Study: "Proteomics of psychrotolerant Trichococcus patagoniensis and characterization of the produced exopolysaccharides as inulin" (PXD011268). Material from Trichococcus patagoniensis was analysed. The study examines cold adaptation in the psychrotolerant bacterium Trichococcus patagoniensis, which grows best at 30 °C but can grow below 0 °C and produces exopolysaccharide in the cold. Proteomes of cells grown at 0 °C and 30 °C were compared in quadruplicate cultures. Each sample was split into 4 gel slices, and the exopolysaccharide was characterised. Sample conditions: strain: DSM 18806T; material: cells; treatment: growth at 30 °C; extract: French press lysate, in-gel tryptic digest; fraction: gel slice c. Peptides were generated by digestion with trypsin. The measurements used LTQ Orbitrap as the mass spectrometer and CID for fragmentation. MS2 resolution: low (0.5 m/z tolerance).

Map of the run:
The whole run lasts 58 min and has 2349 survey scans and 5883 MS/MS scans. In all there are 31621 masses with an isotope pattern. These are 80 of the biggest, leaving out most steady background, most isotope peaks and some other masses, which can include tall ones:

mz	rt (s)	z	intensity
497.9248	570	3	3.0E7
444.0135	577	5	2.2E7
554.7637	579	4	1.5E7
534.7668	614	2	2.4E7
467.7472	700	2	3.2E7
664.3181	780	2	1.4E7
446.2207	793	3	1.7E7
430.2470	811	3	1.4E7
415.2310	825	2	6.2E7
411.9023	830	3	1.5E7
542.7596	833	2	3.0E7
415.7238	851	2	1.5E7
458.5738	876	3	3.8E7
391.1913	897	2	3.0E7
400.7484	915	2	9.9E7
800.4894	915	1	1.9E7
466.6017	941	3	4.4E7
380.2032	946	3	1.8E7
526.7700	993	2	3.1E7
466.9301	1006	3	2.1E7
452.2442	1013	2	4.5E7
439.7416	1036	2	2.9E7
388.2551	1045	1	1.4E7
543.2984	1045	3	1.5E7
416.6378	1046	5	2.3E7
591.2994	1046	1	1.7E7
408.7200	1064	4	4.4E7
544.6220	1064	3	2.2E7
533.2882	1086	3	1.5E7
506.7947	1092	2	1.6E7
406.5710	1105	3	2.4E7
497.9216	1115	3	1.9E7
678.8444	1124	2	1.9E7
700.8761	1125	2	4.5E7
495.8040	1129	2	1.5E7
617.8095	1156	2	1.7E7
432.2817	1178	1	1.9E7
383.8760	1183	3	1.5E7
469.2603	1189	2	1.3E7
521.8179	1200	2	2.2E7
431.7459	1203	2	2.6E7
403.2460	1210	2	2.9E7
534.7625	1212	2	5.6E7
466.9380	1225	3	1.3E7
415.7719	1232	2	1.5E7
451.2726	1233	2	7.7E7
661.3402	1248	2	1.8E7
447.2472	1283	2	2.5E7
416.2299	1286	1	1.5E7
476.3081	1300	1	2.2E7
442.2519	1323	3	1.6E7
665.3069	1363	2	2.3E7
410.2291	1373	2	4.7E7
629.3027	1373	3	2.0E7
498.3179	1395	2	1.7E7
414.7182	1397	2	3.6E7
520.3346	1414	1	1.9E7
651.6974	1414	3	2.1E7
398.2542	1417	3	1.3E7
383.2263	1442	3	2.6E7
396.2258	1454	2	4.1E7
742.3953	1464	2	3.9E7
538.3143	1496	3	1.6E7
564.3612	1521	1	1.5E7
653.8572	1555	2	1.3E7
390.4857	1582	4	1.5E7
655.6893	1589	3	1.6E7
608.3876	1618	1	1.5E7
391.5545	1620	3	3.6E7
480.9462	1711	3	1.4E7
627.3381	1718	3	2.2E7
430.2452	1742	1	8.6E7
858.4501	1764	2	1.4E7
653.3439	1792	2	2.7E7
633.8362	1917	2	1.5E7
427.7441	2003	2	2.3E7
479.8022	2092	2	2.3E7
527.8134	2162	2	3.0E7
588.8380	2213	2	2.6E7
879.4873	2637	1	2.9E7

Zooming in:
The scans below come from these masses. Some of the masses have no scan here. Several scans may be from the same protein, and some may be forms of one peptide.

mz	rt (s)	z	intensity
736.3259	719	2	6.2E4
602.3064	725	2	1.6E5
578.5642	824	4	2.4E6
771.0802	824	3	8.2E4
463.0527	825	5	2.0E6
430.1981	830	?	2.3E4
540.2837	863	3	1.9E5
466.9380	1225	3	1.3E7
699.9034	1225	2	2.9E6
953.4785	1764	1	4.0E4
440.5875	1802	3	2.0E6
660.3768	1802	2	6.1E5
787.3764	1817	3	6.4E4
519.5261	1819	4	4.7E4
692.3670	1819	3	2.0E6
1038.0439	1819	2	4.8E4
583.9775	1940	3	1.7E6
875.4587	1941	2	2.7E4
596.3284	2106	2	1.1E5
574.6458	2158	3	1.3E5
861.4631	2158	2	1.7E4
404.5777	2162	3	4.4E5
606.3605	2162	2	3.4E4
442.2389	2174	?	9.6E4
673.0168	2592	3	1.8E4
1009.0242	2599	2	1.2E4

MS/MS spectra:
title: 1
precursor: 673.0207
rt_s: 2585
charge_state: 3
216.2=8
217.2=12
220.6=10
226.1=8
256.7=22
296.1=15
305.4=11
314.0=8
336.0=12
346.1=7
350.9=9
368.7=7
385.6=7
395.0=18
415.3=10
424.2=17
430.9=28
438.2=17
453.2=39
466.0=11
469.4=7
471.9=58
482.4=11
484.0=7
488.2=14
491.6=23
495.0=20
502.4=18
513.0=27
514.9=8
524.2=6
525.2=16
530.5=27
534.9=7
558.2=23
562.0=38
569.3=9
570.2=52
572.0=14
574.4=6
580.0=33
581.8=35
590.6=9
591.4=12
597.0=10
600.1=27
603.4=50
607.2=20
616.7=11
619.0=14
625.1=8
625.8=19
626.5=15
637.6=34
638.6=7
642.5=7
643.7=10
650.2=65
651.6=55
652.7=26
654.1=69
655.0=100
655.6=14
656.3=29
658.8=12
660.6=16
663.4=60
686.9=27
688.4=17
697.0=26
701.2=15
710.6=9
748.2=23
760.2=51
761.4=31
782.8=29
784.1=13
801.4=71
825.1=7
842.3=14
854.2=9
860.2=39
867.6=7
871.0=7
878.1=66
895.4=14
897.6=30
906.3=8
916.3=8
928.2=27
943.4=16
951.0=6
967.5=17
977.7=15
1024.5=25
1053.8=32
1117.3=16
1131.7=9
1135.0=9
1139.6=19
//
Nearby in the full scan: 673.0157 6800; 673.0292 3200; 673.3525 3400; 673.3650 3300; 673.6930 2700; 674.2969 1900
Identified fragments:
- 453.2: b6+
- 488.2: y4+ or b10++
- 570.2: y10++
- 643.7: y11++
- 782.8: y13++
- 801.4: y7+
- 895.4: y16++
- 1139.6: y10+
Rank 1: AGVGPADYFPQLNAQLVEK (0.90)
Protein: Major membrane immunogen (Membrane-anchored lipoprotein) (C8U37_11116, A0A2T5IJG5)

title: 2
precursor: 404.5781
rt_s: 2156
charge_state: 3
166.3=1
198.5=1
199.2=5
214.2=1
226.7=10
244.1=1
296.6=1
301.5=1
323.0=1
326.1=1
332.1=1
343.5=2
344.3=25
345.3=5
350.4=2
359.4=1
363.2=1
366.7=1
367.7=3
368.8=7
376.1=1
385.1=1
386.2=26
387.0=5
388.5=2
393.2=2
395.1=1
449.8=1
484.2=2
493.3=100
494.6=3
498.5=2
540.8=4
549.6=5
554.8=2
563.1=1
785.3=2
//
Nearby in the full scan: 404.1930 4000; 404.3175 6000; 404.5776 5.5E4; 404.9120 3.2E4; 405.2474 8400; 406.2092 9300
Identified fragments:
- 199.2: a2+
- 393.2: y6++
- 484.2: y8-H2O++
- 493.3: y8++
- 540.8: y9-H2O++
Rank 1: LISLTYFAKR (0.90)
Protein: Purine operon repressor PurR (C8U37_10353, A0A2T5IPD0)

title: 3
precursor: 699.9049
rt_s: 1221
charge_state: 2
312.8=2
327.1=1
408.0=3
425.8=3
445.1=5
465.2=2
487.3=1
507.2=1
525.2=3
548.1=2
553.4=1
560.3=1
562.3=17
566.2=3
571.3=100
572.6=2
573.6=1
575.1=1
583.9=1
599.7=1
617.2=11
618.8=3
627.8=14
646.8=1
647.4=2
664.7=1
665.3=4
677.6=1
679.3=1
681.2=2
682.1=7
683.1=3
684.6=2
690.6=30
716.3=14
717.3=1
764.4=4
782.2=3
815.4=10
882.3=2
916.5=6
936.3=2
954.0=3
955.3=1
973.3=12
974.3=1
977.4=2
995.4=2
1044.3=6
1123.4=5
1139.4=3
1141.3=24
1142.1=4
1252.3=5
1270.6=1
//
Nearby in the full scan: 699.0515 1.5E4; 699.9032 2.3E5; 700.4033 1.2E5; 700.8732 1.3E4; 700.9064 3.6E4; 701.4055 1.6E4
Identified fragments:
- 445.1: y4+
- 562.3: y12-H2O++
- 566.2: b7-H2O+
- 571.3: y12++
- 617.2: y6+
- 627.8: y13++
- 665.3: b8-H2O+
- 690.6: precursor-H2O++
- 716.3: y7+
- 717.3: y7+ 13C
- 764.4: b9-H2O+
- 782.2: b9+
- 815.4: y8+
- 916.5: y9+
- 973.3: y10+
- 974.3: y10+ 13C
- 1044.3: y11+
- 1123.4: y12-H2O+
- 1139.4: b13+
- 1141.3: y12+
- 1142.1: y12+ 13C
Rank 1: GSLPAGTVVGDGKIK (0.99)
Protein: PTS system mannose-specific EIIAB component (C8U37_10881, A0A2T5IL11)

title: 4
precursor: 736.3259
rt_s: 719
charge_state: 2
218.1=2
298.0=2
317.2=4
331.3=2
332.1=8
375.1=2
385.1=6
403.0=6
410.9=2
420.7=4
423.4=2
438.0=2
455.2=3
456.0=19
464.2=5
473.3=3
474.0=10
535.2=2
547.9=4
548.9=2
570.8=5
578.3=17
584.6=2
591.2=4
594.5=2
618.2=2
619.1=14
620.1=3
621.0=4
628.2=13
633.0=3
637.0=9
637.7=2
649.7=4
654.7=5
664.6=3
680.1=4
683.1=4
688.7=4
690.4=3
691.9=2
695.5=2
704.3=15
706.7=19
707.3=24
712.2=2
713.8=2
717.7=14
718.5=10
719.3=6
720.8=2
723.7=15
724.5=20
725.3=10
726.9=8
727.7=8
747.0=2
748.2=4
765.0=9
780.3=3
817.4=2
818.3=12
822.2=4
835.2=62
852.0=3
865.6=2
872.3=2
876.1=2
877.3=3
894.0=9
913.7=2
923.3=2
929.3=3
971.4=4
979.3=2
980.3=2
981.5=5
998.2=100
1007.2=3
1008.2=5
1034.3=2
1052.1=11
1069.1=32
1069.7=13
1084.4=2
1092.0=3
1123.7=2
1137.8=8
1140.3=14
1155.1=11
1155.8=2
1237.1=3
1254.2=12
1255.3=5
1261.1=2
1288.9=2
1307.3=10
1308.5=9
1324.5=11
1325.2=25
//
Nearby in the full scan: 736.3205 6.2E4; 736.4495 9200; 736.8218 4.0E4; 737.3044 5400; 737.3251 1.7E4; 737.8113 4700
Identified fragments:
- 332.1: b3+
- 385.1: b4-H2O+
- 403.0: b4+
- 456.0: b5-H2O+
- 474.0: b5+
- 535.2: y9++
- 570.8: y10++
- 619.1: b6-H2O+ or y11-H2O++
- 628.2: y11++
- 637.0: b6+
- 726.9: precursor-H2O++
- 747.0: b7-H2O+
- 765.0: b7+
- 835.2: y7+
- 894.0: b8+
- 998.2: y8+
- 1008.2: b9+
- 1069.1: y9+
- 1140.3: y10+
- 1155.1: b10+
- 1254.2: b11+
- 1307.3: b12-H2O+
- 1325.2: b12+
Rank 1: SEDAAYQENM(+15.99)VAK (0.99)
Protein: Major membrane immunogen (Membrane-anchored lipoprotein) (C8U37_11116, A0A2T5IJG5)

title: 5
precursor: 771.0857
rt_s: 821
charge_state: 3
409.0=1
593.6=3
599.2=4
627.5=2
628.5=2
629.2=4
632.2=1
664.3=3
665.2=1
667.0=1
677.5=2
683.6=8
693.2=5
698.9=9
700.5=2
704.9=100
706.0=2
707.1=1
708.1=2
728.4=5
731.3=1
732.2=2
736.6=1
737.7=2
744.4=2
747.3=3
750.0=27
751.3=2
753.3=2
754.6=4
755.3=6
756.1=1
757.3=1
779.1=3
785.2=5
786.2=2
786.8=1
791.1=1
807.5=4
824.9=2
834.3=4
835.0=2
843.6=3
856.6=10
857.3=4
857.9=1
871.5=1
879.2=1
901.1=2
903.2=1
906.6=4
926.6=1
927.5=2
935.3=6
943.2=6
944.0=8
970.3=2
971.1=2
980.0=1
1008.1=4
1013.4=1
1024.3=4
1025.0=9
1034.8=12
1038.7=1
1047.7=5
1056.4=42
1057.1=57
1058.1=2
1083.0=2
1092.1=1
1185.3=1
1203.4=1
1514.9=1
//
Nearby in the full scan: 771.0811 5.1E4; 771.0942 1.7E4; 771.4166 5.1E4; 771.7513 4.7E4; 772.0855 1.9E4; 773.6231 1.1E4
Identified fragments:
- 599.2: y5+
- 693.2: b12++
- 698.9: y19-H2O+++ or y19-NH3+++
- 704.9: y19+++
- 728.4: b13++
- 755.3: b7+
- 756.1: b7+ 13C
- 779.1: y14++
- 785.2: y7+
- 786.2: y7+ 13C
- 807.5: b15++
- 843.6: y15++
- 856.6: y8+ or b16++
- 906.6: b17++
- 970.3: b18++
- 1008.1: y18++
- 1034.8: b19++
- 1056.4: y10+ or y19++
Rank 1: AKPESLEPKKM(+15.99)EAASVVQQPK (0.99)
Protein: PTS system mannose-specific EIIAB component (C8U37_10881, A0A2T5IL11)

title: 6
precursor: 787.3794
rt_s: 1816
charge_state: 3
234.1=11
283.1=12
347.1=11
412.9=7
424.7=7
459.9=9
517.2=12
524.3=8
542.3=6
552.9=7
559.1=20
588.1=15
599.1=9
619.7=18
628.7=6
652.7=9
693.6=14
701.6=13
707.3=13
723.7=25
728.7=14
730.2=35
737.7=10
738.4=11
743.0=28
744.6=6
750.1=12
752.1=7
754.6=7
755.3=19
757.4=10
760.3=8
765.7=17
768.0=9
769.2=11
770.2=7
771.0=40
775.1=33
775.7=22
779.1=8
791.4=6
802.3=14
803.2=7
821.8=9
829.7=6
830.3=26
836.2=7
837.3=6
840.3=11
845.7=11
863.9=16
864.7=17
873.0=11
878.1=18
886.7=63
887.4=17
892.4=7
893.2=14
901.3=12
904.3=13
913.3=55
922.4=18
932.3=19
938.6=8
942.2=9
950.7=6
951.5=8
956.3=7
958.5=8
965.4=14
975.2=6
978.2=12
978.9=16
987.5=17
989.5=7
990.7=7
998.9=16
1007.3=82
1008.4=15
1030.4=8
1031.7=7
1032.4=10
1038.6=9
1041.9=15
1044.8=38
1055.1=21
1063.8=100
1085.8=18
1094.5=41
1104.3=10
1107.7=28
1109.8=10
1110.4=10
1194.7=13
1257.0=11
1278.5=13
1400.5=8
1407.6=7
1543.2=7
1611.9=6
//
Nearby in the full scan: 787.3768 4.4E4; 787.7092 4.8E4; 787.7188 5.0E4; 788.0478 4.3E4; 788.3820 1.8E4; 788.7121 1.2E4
Identified fragments:
- 234.1: y2+
- 347.1: y3+
- 517.2: y5+
- 552.9: y11++
- 559.1: b6+
- 588.1: y6+
- 628.7: b12++
- 701.6: y7+
- 730.2: y21+++
- 737.7: b14++
- 757.4: b15-H2O++
- 771.0: y15-H2O++
- 802.3: b8+
- 803.2: b8+ 13C
- 829.7: y8+
- 830.3: b16++
- 886.7: y9+
- 892.4: y17-H2O++
- 901.3: y17++
- 913.3: b18-H2O++
- 922.4: b18++
- 965.4: b9+
- 987.5: y19++
- 1007.3: b20++
- 1044.8: y20++
- 1055.1: b21-H2O++
- 1063.8: b21++
- 1094.5: y21++
- 1107.7: b22++
Rank 1: ATVDGDKDYGSM(+15.99)M(+15.99)AGQIAGLISK (0.99)
Protein: Probable nitronate monooxygenase (C8U37_10977, A0A2T5IKH5)

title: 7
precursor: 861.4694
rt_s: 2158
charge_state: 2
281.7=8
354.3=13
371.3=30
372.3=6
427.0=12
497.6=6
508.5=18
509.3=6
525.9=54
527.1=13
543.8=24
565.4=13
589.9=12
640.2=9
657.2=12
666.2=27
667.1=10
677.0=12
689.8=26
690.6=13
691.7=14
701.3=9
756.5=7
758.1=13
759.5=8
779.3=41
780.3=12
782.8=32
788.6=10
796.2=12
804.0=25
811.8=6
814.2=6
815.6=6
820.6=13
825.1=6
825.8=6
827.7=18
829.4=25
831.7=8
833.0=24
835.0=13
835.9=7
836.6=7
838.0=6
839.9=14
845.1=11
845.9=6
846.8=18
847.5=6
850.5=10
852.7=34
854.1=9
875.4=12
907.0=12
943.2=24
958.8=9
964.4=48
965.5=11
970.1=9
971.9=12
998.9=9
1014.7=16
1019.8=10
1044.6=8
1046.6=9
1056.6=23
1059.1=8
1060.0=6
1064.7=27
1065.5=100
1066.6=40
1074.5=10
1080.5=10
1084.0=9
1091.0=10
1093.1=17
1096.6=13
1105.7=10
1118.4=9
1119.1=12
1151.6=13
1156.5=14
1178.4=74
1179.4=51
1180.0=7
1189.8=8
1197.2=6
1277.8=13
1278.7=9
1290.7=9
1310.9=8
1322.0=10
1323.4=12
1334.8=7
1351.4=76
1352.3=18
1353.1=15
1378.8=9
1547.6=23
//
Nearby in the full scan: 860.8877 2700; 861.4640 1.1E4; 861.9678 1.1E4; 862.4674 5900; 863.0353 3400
Identified fragments:
- 371.3: y3+
- 372.3: y3+ 13C
- 427.0: b4-H2O+
- 565.4: y5+
- 589.9: y11++
- 657.2: b6+
- 666.2: y6+
- 667.1: y6+ 13C
- 689.8: y13++
- 758.1: b7+
- 779.3: y7+
- 780.3: y7+ 13C
- 804.0: y15++
- 852.7: precursor-H2O++
- 943.2: b9+
- 964.4: y9+
- 965.5: y9+ 13C
- 1065.5: y10+
- 1066.6: y10+ 13C
- 1178.4: y11+
- 1179.4: y11+ 13C
- 1277.8: y12+
- 1278.7: y12+ 13C
- 1351.4: b13+
- 1352.3: b13+ 13C
- 1378.8: y13+
- 1547.6: b15+
Rank 1: DIDTVITGQITGHPVR (0.99)
Protein: Probable nitronate monooxygenase (C8U37_10977, A0A2T5IKH5)

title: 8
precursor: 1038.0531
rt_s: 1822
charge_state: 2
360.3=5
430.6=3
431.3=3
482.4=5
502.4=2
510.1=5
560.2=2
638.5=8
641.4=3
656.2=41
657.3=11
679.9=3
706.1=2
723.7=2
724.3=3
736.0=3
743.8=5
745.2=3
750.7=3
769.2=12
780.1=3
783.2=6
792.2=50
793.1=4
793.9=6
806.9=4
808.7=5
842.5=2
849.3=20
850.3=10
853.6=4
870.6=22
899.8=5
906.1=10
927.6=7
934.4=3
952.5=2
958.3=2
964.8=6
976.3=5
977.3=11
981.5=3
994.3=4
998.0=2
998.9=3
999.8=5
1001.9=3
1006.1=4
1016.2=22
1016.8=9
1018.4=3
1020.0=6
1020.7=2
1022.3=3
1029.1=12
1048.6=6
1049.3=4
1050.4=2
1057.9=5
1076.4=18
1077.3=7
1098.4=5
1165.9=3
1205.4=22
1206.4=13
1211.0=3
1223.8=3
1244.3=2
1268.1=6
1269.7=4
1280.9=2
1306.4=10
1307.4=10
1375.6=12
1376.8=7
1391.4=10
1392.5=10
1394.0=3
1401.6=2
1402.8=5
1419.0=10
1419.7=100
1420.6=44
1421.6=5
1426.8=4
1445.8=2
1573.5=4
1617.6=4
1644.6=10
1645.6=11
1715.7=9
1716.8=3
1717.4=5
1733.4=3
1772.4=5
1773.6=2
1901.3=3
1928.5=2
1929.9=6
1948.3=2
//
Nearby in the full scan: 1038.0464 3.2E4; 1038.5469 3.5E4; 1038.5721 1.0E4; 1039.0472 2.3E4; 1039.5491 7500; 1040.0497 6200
Identified fragments:
- 431.3: y5+
- 656.2: y8+
- 657.3: y8+ 13C
- 706.1: b6+
- 769.2: y9+
- 792.2: y17++
- 849.3: y18++ or b17-H2O++
- 977.3: b9+
- 1029.1: precursor-H2O++
- 1076.4: b10+
- 1077.3: b10+ 13C
- 1098.4: y12+
- 1205.4: b11+
- 1206.4: b11+ 13C
- 1306.4: b12+
- 1307.4: b12+ 13C
- 1401.6: b13-H2O+
- 1419.7: b13+
- 1420.6: b13+ 13C
- 1426.8: y16+
- 1644.6: b16+
- 1645.6: b16+ 13C
- 1715.7: b17+
- 1716.8: b17+ 13C
Rank 1: TFEDRGTGIVETLPGAAGGVK (0.99)
Protein: Purine operon repressor PurR (C8U37_10353, A0A2T5IPD0)

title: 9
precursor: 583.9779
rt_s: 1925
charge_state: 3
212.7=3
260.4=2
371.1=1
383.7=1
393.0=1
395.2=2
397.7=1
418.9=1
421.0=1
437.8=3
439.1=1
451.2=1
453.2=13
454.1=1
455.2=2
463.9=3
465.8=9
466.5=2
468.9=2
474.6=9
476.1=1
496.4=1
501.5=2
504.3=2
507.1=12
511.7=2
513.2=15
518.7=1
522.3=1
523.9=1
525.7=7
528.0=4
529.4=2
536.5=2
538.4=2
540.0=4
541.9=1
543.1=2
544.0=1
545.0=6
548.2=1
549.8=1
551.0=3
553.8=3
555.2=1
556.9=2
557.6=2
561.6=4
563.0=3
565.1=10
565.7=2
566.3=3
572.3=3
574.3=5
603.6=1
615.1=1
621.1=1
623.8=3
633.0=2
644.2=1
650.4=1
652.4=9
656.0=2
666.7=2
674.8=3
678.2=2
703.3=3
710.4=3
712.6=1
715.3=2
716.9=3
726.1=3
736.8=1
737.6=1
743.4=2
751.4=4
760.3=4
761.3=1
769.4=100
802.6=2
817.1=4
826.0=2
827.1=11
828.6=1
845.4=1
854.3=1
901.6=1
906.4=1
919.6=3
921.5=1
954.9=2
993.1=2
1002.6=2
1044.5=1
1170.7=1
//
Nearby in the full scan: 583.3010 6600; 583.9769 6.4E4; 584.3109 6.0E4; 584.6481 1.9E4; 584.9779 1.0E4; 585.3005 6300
Identified fragments:
- 453.2: y8++
- 513.2: y14+++
- 572.3: b11++
- 623.8: y11++
- 652.4: y12++
- 678.2: y6+
- 710.4: b13++
- 726.1: y13++
- 769.4: y14++
- 826.0: y15++
Rank 1: VLSM(+15.99)GPEDVKAFEALK (0.99)
Protein: PTS system mannose-specific EIIAB component (C8U37_10881, A0A2T5IL11)

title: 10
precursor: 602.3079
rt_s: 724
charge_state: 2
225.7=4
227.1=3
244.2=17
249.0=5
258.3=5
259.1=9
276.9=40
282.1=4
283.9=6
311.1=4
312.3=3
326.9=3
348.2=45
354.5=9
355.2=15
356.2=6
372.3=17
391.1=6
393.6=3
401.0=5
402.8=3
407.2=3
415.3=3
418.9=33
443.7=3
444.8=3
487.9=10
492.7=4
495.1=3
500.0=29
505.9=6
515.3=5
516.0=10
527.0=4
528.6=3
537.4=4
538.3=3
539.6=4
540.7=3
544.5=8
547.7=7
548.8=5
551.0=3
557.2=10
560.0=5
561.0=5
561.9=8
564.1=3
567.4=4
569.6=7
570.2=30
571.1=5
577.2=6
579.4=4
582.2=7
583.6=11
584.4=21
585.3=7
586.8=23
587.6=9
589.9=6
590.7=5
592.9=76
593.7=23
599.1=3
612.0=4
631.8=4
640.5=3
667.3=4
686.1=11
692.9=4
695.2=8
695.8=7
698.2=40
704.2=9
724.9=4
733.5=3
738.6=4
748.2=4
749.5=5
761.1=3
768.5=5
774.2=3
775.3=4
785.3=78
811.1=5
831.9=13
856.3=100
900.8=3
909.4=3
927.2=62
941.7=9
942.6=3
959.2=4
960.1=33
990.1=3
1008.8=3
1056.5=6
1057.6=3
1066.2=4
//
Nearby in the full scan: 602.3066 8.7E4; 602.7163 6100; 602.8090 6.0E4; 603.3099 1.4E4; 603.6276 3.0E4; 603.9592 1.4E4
Identified fragments:
- 244.2: y2+
- 259.1: b2-H2O+
- 276.9: b2+
- 348.2: b3+
- 372.3: y3+
- 401.0: b4-H2O+
- 418.9: b4+
- 487.9: b5-H2O+
- 500.0: y4+
- 505.9: b5+
- 592.9: precursor-H2O++
- 686.1: b7-H2O+
- 698.2: y6+
- 704.2: b7+
- 785.3: y7+
- 856.3: y8+
- 909.4: y9-H2O+
- 927.2: y9+
- 960.1: b9+
- 1056.5: y10+
- 1057.6: y10+ 13C
Rank 1: M(+15.99)EAASVVQQPK (0.99)
Protein: PTS system mannose-specific EIIAB component (C8U37_10881, A0A2T5IL11)

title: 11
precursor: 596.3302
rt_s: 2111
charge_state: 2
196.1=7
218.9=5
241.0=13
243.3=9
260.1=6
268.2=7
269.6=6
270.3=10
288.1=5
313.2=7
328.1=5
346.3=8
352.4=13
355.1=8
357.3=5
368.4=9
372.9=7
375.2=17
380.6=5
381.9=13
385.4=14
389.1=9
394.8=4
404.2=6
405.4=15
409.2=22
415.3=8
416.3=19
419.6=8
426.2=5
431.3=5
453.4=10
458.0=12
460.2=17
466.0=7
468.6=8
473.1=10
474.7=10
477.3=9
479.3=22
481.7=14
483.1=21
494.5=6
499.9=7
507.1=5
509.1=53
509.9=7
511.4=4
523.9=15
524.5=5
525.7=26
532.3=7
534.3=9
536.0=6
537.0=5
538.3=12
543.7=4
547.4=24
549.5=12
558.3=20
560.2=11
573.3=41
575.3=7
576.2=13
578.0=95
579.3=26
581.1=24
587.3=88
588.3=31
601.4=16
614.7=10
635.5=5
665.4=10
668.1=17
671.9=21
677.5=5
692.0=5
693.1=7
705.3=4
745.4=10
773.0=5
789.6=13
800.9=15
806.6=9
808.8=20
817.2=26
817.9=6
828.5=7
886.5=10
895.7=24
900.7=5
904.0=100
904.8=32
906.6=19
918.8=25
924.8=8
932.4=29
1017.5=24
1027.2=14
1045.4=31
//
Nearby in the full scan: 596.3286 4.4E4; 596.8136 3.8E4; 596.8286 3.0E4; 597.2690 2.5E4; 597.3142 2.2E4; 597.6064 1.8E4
Identified fragments:
- 288.1: b3+
- 355.1: y3-H2O+
- 409.2: y7++
- 460.2: y4+
- 509.1: y9++
- 573.3: y5+
- 587.3: precursor-H2O++
- 817.2: y7+
- 932.4: b9+
- 1017.5: y9+
- 1045.4: b10+
Rank 1: SSISEDLSIIK (0.99)
Protein: Purine operon repressor PurR (C8U37_10353, A0A2T5IPD0)

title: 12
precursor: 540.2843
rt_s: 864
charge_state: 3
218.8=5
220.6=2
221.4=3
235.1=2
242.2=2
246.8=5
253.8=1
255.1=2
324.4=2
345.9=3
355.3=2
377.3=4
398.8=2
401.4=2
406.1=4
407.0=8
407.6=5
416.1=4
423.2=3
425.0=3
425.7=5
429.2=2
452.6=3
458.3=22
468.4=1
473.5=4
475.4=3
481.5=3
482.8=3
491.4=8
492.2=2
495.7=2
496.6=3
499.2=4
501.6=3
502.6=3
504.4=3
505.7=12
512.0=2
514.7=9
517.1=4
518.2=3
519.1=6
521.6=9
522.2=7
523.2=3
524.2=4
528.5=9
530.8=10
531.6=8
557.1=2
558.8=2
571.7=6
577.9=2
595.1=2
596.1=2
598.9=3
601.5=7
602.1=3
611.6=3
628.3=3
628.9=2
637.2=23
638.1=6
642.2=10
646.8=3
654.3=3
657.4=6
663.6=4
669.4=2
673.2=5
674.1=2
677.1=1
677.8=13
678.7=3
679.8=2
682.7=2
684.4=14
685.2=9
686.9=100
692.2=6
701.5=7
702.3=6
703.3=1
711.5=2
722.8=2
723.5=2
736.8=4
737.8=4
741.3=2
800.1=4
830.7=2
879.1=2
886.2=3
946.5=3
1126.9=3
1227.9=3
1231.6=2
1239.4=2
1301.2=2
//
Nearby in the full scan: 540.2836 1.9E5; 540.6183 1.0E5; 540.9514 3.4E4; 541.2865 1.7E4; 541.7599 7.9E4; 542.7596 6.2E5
Identified fragments:
- 458.3: y12+++
- 528.5: b5-NH3+ or y9-H2O++
- 637.2: y11++
- 657.4: b6-NH3+
- 673.2: y5+
- 674.1: y5+ 13C
- 677.8: y12-H2O++
- 686.9: y12++
- 946.5: b9+
Rank 1: FVVAKESNAHQNFK (0.99)
Protein: Probable nitronate monooxygenase (C8U37_10977, A0A2T5IKH5)

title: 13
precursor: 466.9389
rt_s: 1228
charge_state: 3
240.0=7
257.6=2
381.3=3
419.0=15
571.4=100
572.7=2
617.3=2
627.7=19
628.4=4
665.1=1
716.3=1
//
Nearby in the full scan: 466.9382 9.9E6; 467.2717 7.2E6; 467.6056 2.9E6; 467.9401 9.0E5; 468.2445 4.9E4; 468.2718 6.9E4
Same neutral mass as scan 3, in a different charge state and at about the same time. Shared peaks include that scan's y6+, y7+, y12++ and y13++.
Identified fragments:
- 240.0: b3-H2O+
- 381.3: y12+++
- 419.0: y13+++
- 571.4: y12++
- 617.3: y6+
- 627.7: y13++
- 716.3: y7+
Rank 1: GSLPAGTVVGDGKIK (0.90)
Protein: PTS system mannose-specific EIIAB component (C8U37_10881, A0A2T5IL11)

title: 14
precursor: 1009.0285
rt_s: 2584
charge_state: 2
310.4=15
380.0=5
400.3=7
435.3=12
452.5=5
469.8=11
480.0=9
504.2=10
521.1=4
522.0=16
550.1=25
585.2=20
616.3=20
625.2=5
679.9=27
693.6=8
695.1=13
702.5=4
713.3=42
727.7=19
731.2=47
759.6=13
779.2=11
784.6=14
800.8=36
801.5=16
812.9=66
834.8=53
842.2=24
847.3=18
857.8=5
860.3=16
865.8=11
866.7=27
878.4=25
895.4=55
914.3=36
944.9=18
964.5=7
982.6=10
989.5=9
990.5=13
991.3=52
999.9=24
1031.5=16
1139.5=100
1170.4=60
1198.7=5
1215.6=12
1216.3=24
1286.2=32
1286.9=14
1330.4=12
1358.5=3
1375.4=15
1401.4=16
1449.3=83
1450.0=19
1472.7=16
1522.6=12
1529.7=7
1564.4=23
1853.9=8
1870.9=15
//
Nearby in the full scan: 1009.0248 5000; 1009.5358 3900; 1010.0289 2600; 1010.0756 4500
Same neutral mass as scan 1, in a different charge state and at about the same time. Shared peaks include scan 1's y7+, y10+ and y16++.
Identified fragments:
- 522.0: y9++
- 550.1: b7-H2O+
- 616.3: y5+
- 713.3: b8-H2O+
- 731.2: b8+
- 801.5: y7+
- 857.8: y15-H2O++
- 860.3: b9-H2O+
- 866.7: y15++
- 878.4: b9+
- 895.4: y16++
- 914.3: y8+
- 944.9: y17++
- 964.5: y18-H2O++
- 999.9: precursor-H2O++
- 1139.5: y10+
- 1198.7: b12-H2O+
- 1216.3: b12+
- 1330.4: b13+
- 1401.4: b14+
- 1449.3: y12+
- 1529.7: b15+
- 1853.9: b18-NH3+
- 1870.9: b18+
Rank 1: AGVGPADYFPQLNAQLVEK (0.99)
Protein: Major membrane immunogen (Membrane-anchored lipoprotein) (C8U37_11116, A0A2T5IJG5)

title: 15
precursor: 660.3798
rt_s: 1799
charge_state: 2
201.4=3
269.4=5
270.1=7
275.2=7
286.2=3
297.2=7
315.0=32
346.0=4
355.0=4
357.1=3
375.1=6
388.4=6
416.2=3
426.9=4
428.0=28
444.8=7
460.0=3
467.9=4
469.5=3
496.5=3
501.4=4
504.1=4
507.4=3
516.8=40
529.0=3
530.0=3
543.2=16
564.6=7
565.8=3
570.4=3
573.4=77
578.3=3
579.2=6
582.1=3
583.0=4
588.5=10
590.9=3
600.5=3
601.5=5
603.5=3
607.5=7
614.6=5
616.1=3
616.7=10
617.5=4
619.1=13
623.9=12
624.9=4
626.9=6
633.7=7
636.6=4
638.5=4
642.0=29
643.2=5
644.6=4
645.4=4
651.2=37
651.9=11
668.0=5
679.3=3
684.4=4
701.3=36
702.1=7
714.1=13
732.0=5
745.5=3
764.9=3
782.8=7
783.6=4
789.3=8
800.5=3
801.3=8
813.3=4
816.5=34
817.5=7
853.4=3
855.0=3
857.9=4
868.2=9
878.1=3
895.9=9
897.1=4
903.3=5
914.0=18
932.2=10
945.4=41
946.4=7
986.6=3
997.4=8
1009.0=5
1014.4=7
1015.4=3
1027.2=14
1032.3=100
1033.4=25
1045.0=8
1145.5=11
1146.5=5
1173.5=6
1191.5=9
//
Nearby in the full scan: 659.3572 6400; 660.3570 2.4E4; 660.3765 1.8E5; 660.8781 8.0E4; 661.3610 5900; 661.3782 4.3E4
Against scan 11, the neutral mass is about 128.10 Da heavier. Recurring here: scan 11's b9+. Moved by the same mass: scan 11's b10+ to 1173.5 (b11+ here), y4+ to 588.5 (y5+ here), y5+ to 701.3 (y6+ here), y7+ to 945.4 (y8+ here), y9+ to 1145.5 (y10+ here).
Identified fragments:
- 270.1: b3-H2O+
- 275.2: y2+
- 357.1: b4-H2O+
- 375.1: b4+
- 501.4: y4+
- 504.1: b5+
- 516.8: y9++
- 573.4: y10++
- 588.5: y5+
- 616.7: y11++
- 619.1: b6+
- 651.2: precursor-H2O++
- 701.3: y6+
- 702.1: y6+ 13C
- 714.1: b7-H2O+
- 801.3: b8-H2O+
- 816.5: y7+
- 817.5: y7+ 13C
- 932.2: b9+
- 945.4: y8+
- 946.4: y8+ 13C
- 1014.4: y9-H2O+
- 1032.3: y9+
- 1033.4: y9+ 13C
- 1145.5: y10+
- 1146.5: y10+ 13C
- 1173.5: b11+
Rank 1: SSISEDLSIIKK (0.99)
Protein: Purine operon repressor PurR (C8U37_10353, A0A2T5IPD0)

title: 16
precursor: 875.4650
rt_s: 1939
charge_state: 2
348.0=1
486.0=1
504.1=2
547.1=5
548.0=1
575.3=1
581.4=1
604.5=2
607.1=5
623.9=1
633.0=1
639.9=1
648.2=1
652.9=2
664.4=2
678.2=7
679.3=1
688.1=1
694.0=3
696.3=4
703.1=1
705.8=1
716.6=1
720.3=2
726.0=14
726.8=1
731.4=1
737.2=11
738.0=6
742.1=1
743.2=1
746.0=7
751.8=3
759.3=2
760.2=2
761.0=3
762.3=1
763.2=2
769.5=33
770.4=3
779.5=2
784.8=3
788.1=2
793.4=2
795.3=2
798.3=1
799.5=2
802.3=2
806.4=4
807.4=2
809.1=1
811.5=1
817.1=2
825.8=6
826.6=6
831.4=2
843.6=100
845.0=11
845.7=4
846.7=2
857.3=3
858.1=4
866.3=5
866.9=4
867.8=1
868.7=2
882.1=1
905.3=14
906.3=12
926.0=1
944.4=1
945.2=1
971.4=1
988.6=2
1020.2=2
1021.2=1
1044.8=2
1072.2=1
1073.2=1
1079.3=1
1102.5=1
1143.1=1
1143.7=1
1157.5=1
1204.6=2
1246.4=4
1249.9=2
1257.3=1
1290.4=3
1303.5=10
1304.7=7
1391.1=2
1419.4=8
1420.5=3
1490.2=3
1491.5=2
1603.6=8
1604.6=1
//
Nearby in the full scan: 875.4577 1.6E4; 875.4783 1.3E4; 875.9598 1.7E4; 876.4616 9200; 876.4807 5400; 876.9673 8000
The same neutral mass as scan 9, at another charge and at about the same time. Shared peaks include scan 9's y6+, y13++, y14++ and y15++.
Identified fragments:
- 607.1: y5+
- 678.2: y6+
- 679.3: y6+ 13C
- 726.0: y13++
- 737.2: b14-NH3++ or b14-H2O++
- 769.5: y14++
- 806.4: y7+
- 807.4: y7+ 13C
- 825.8: y15++
- 845.0: b8+
- 866.3: precursor-H2O++
- 905.3: y8+
- 1246.4: y11+
- 1290.4: b12+
- 1303.5: y12+
- 1304.7: y12+ 13C
- 1419.4: b13+
- 1420.5: b13+ 13C
- 1603.6: b15+
- 1604.6: b15+ 13C
Rank 1: VLSM(+15.99)GPEDVKAFEALK (0.99)
Protein: PTS system mannose-specific EIIAB component (C8U37_10881, A0A2T5IL11)

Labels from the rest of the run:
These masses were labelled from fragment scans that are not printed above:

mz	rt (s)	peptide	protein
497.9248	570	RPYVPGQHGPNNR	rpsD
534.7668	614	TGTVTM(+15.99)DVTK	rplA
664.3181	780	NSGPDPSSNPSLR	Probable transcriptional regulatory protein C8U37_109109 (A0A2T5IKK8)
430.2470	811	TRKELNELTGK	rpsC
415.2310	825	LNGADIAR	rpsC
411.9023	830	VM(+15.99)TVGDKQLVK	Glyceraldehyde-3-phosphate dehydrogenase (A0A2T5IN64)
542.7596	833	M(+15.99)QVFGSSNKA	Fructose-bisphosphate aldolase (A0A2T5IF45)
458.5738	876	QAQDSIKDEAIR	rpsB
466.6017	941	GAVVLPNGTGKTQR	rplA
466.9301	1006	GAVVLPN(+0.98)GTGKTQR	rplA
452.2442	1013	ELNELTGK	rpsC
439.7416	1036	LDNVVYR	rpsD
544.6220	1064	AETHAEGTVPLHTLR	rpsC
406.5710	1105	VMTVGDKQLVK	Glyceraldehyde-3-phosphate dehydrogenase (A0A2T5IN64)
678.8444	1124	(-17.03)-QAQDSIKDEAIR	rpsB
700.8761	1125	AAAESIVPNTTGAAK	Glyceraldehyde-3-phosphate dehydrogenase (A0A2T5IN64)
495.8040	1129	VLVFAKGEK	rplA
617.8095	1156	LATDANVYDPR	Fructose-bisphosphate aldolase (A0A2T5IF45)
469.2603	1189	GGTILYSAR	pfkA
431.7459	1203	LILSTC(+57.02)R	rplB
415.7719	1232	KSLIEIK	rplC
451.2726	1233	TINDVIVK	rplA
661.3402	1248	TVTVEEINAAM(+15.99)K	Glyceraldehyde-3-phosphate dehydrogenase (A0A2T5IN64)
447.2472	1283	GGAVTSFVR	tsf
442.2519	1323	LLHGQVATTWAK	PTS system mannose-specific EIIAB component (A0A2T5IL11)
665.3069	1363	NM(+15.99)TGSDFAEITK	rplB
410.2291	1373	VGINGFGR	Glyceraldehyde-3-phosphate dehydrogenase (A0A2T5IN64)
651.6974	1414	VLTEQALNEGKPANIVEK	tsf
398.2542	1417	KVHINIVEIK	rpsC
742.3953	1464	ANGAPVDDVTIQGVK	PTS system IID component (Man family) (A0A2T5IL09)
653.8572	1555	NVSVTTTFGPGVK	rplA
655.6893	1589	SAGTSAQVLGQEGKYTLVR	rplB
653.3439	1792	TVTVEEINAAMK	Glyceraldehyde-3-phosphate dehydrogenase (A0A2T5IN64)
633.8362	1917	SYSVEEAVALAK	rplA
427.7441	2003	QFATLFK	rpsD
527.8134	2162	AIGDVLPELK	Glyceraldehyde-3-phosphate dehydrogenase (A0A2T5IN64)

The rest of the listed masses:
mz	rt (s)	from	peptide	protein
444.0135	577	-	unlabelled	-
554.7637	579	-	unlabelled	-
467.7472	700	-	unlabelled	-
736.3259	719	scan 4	SEDAAYQENM(+15.99)VAK	Major membrane immunogen (Membrane-anchored lipoprotein) (A0A2T5IJG5)
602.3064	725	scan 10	M(+15.99)EAASVVQQPK	PTS system mannose-specific EIIAB component (A0A2T5IL11)
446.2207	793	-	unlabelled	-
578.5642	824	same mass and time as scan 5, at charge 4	AKPESLEPKKM(+15.99)EAASVVQQPK	PTS system mannose-specific EIIAB component (A0A2T5IL11)
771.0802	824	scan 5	AKPESLEPKKM(+15.99)EAASVVQQPK	PTS system mannose-specific EIIAB component (A0A2T5IL11)
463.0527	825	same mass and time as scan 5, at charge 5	AKPESLEPKKM(+15.99)EAASVVQQPK	PTS system mannose-specific EIIAB component (A0A2T5IL11)
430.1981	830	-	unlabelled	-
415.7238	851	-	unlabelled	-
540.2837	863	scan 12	FVVAKESNAHQNFK	Probable nitronate monooxygenase (A0A2T5IKH5)
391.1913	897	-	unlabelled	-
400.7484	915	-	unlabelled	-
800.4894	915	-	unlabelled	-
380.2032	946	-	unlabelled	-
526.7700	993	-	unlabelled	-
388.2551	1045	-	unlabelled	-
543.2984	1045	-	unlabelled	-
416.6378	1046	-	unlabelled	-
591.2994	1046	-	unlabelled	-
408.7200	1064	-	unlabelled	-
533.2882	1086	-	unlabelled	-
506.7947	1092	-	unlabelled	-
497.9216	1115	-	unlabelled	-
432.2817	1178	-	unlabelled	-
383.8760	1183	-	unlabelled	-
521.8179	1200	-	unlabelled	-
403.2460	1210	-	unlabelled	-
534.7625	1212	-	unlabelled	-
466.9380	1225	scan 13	GSLPAGTVVGDGKIK	PTS system mannose-specific EIIAB component (A0A2T5IL11)
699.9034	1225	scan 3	GSLPAGTVVGDGKIK	PTS system mannose-specific EIIAB component (A0A2T5IL11)
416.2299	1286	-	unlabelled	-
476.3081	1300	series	likely an ethoxylated polymer, in a series with steps of C2H4O	-
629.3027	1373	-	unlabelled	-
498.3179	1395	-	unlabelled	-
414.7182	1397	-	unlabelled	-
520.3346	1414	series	likely an ethoxylated polymer, in a series with steps of C2H4O	-
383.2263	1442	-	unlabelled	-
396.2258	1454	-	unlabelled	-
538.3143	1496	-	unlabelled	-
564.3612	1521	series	likely an ethoxylated polymer, in a series with steps of C2H4O	-
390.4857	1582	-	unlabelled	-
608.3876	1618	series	likely an ethoxylated polymer, in a series with steps of C2H4O	-
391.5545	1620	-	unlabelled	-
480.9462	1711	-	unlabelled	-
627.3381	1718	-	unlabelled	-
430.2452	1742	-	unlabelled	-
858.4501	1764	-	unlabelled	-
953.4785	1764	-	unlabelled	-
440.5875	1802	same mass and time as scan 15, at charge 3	SSISEDLSIIKK	Purine operon repressor PurR (A0A2T5IPD0)
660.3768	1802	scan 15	SSISEDLSIIKK	Purine operon repressor PurR (A0A2T5IPD0)
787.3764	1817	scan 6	ATVDGDKDYGSM(+15.99)M(+15.99)AGQIAGLISK	Probable nitronate monooxygenase (A0A2T5IKH5)
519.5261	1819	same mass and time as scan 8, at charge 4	TFEDRGTGIVETLPGAAGGVK	Purine operon repressor PurR (A0A2T5IPD0)
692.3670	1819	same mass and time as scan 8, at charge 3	TFEDRGTGIVETLPGAAGGVK	Purine operon repressor PurR (A0A2T5IPD0)
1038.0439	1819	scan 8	TFEDRGTGIVETLPGAAGGVK	Purine operon repressor PurR (A0A2T5IPD0)
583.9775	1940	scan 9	VLSM(+15.99)GPEDVKAFEALK	PTS system mannose-specific EIIAB component (A0A2T5IL11)
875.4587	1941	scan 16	VLSM(+15.99)GPEDVKAFEALK	PTS system mannose-specific EIIAB component (A0A2T5IL11)
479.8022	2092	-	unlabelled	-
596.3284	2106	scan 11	SSISEDLSIIK	Purine operon repressor PurR (A0A2T5IPD0)
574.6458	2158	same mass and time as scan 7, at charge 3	DIDTVITGQITGHPVR	Probable nitronate monooxygenase (A0A2T5IKH5)
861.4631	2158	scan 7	DIDTVITGQITGHPVR	Probable nitronate monooxygenase (A0A2T5IKH5)
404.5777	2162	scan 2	LISLTYFAKR	Purine operon repressor PurR (A0A2T5IPD0)
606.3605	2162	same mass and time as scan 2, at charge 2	LISLTYFAKR	Purine operon repressor PurR (A0A2T5IPD0)
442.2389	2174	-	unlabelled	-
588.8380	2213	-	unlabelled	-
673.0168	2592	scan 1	AGVGPADYFPQLNAQLVEK	Major membrane immunogen (Membrane-anchored lipoprotein) (A0A2T5IJG5)
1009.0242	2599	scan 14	AGVGPADYFPQLNAQLVEK	Major membrane immunogen (Membrane-anchored lipoprotein) (A0A2T5IJG5)
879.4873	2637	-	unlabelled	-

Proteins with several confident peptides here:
- Scans 1, 4 and 14: 2 peptides of Major membrane immunogen (Membrane-anchored lipoprotein) (C8U37_11116, A0A2T5IJG5). These scans cover residues 104-135 of its 181 residues.
- Scans 2, 8, 11 and 15: 4 peptides of Purine operon repressor PurR (C8U37_10353, A0A2T5IPD0). These scans cover residues 23-32 and 38-70 of its 275 residues.
- Scans 3, 5, 9, 10, 13 and 16: 4 peptides of PTS system mannose-specific EIIAB component (C8U37_10881, A0A2T5IL11). These scans cover residues 128-163 and 280-295 of its 328 residues.
- Scans 6, 7 and 12: 3 peptides of Probable nitronate monooxygenase (C8U37_10977, A0A2T5IKH5). These scans cover residues 194-207, 215-230 and 269-291 of its 319 residues.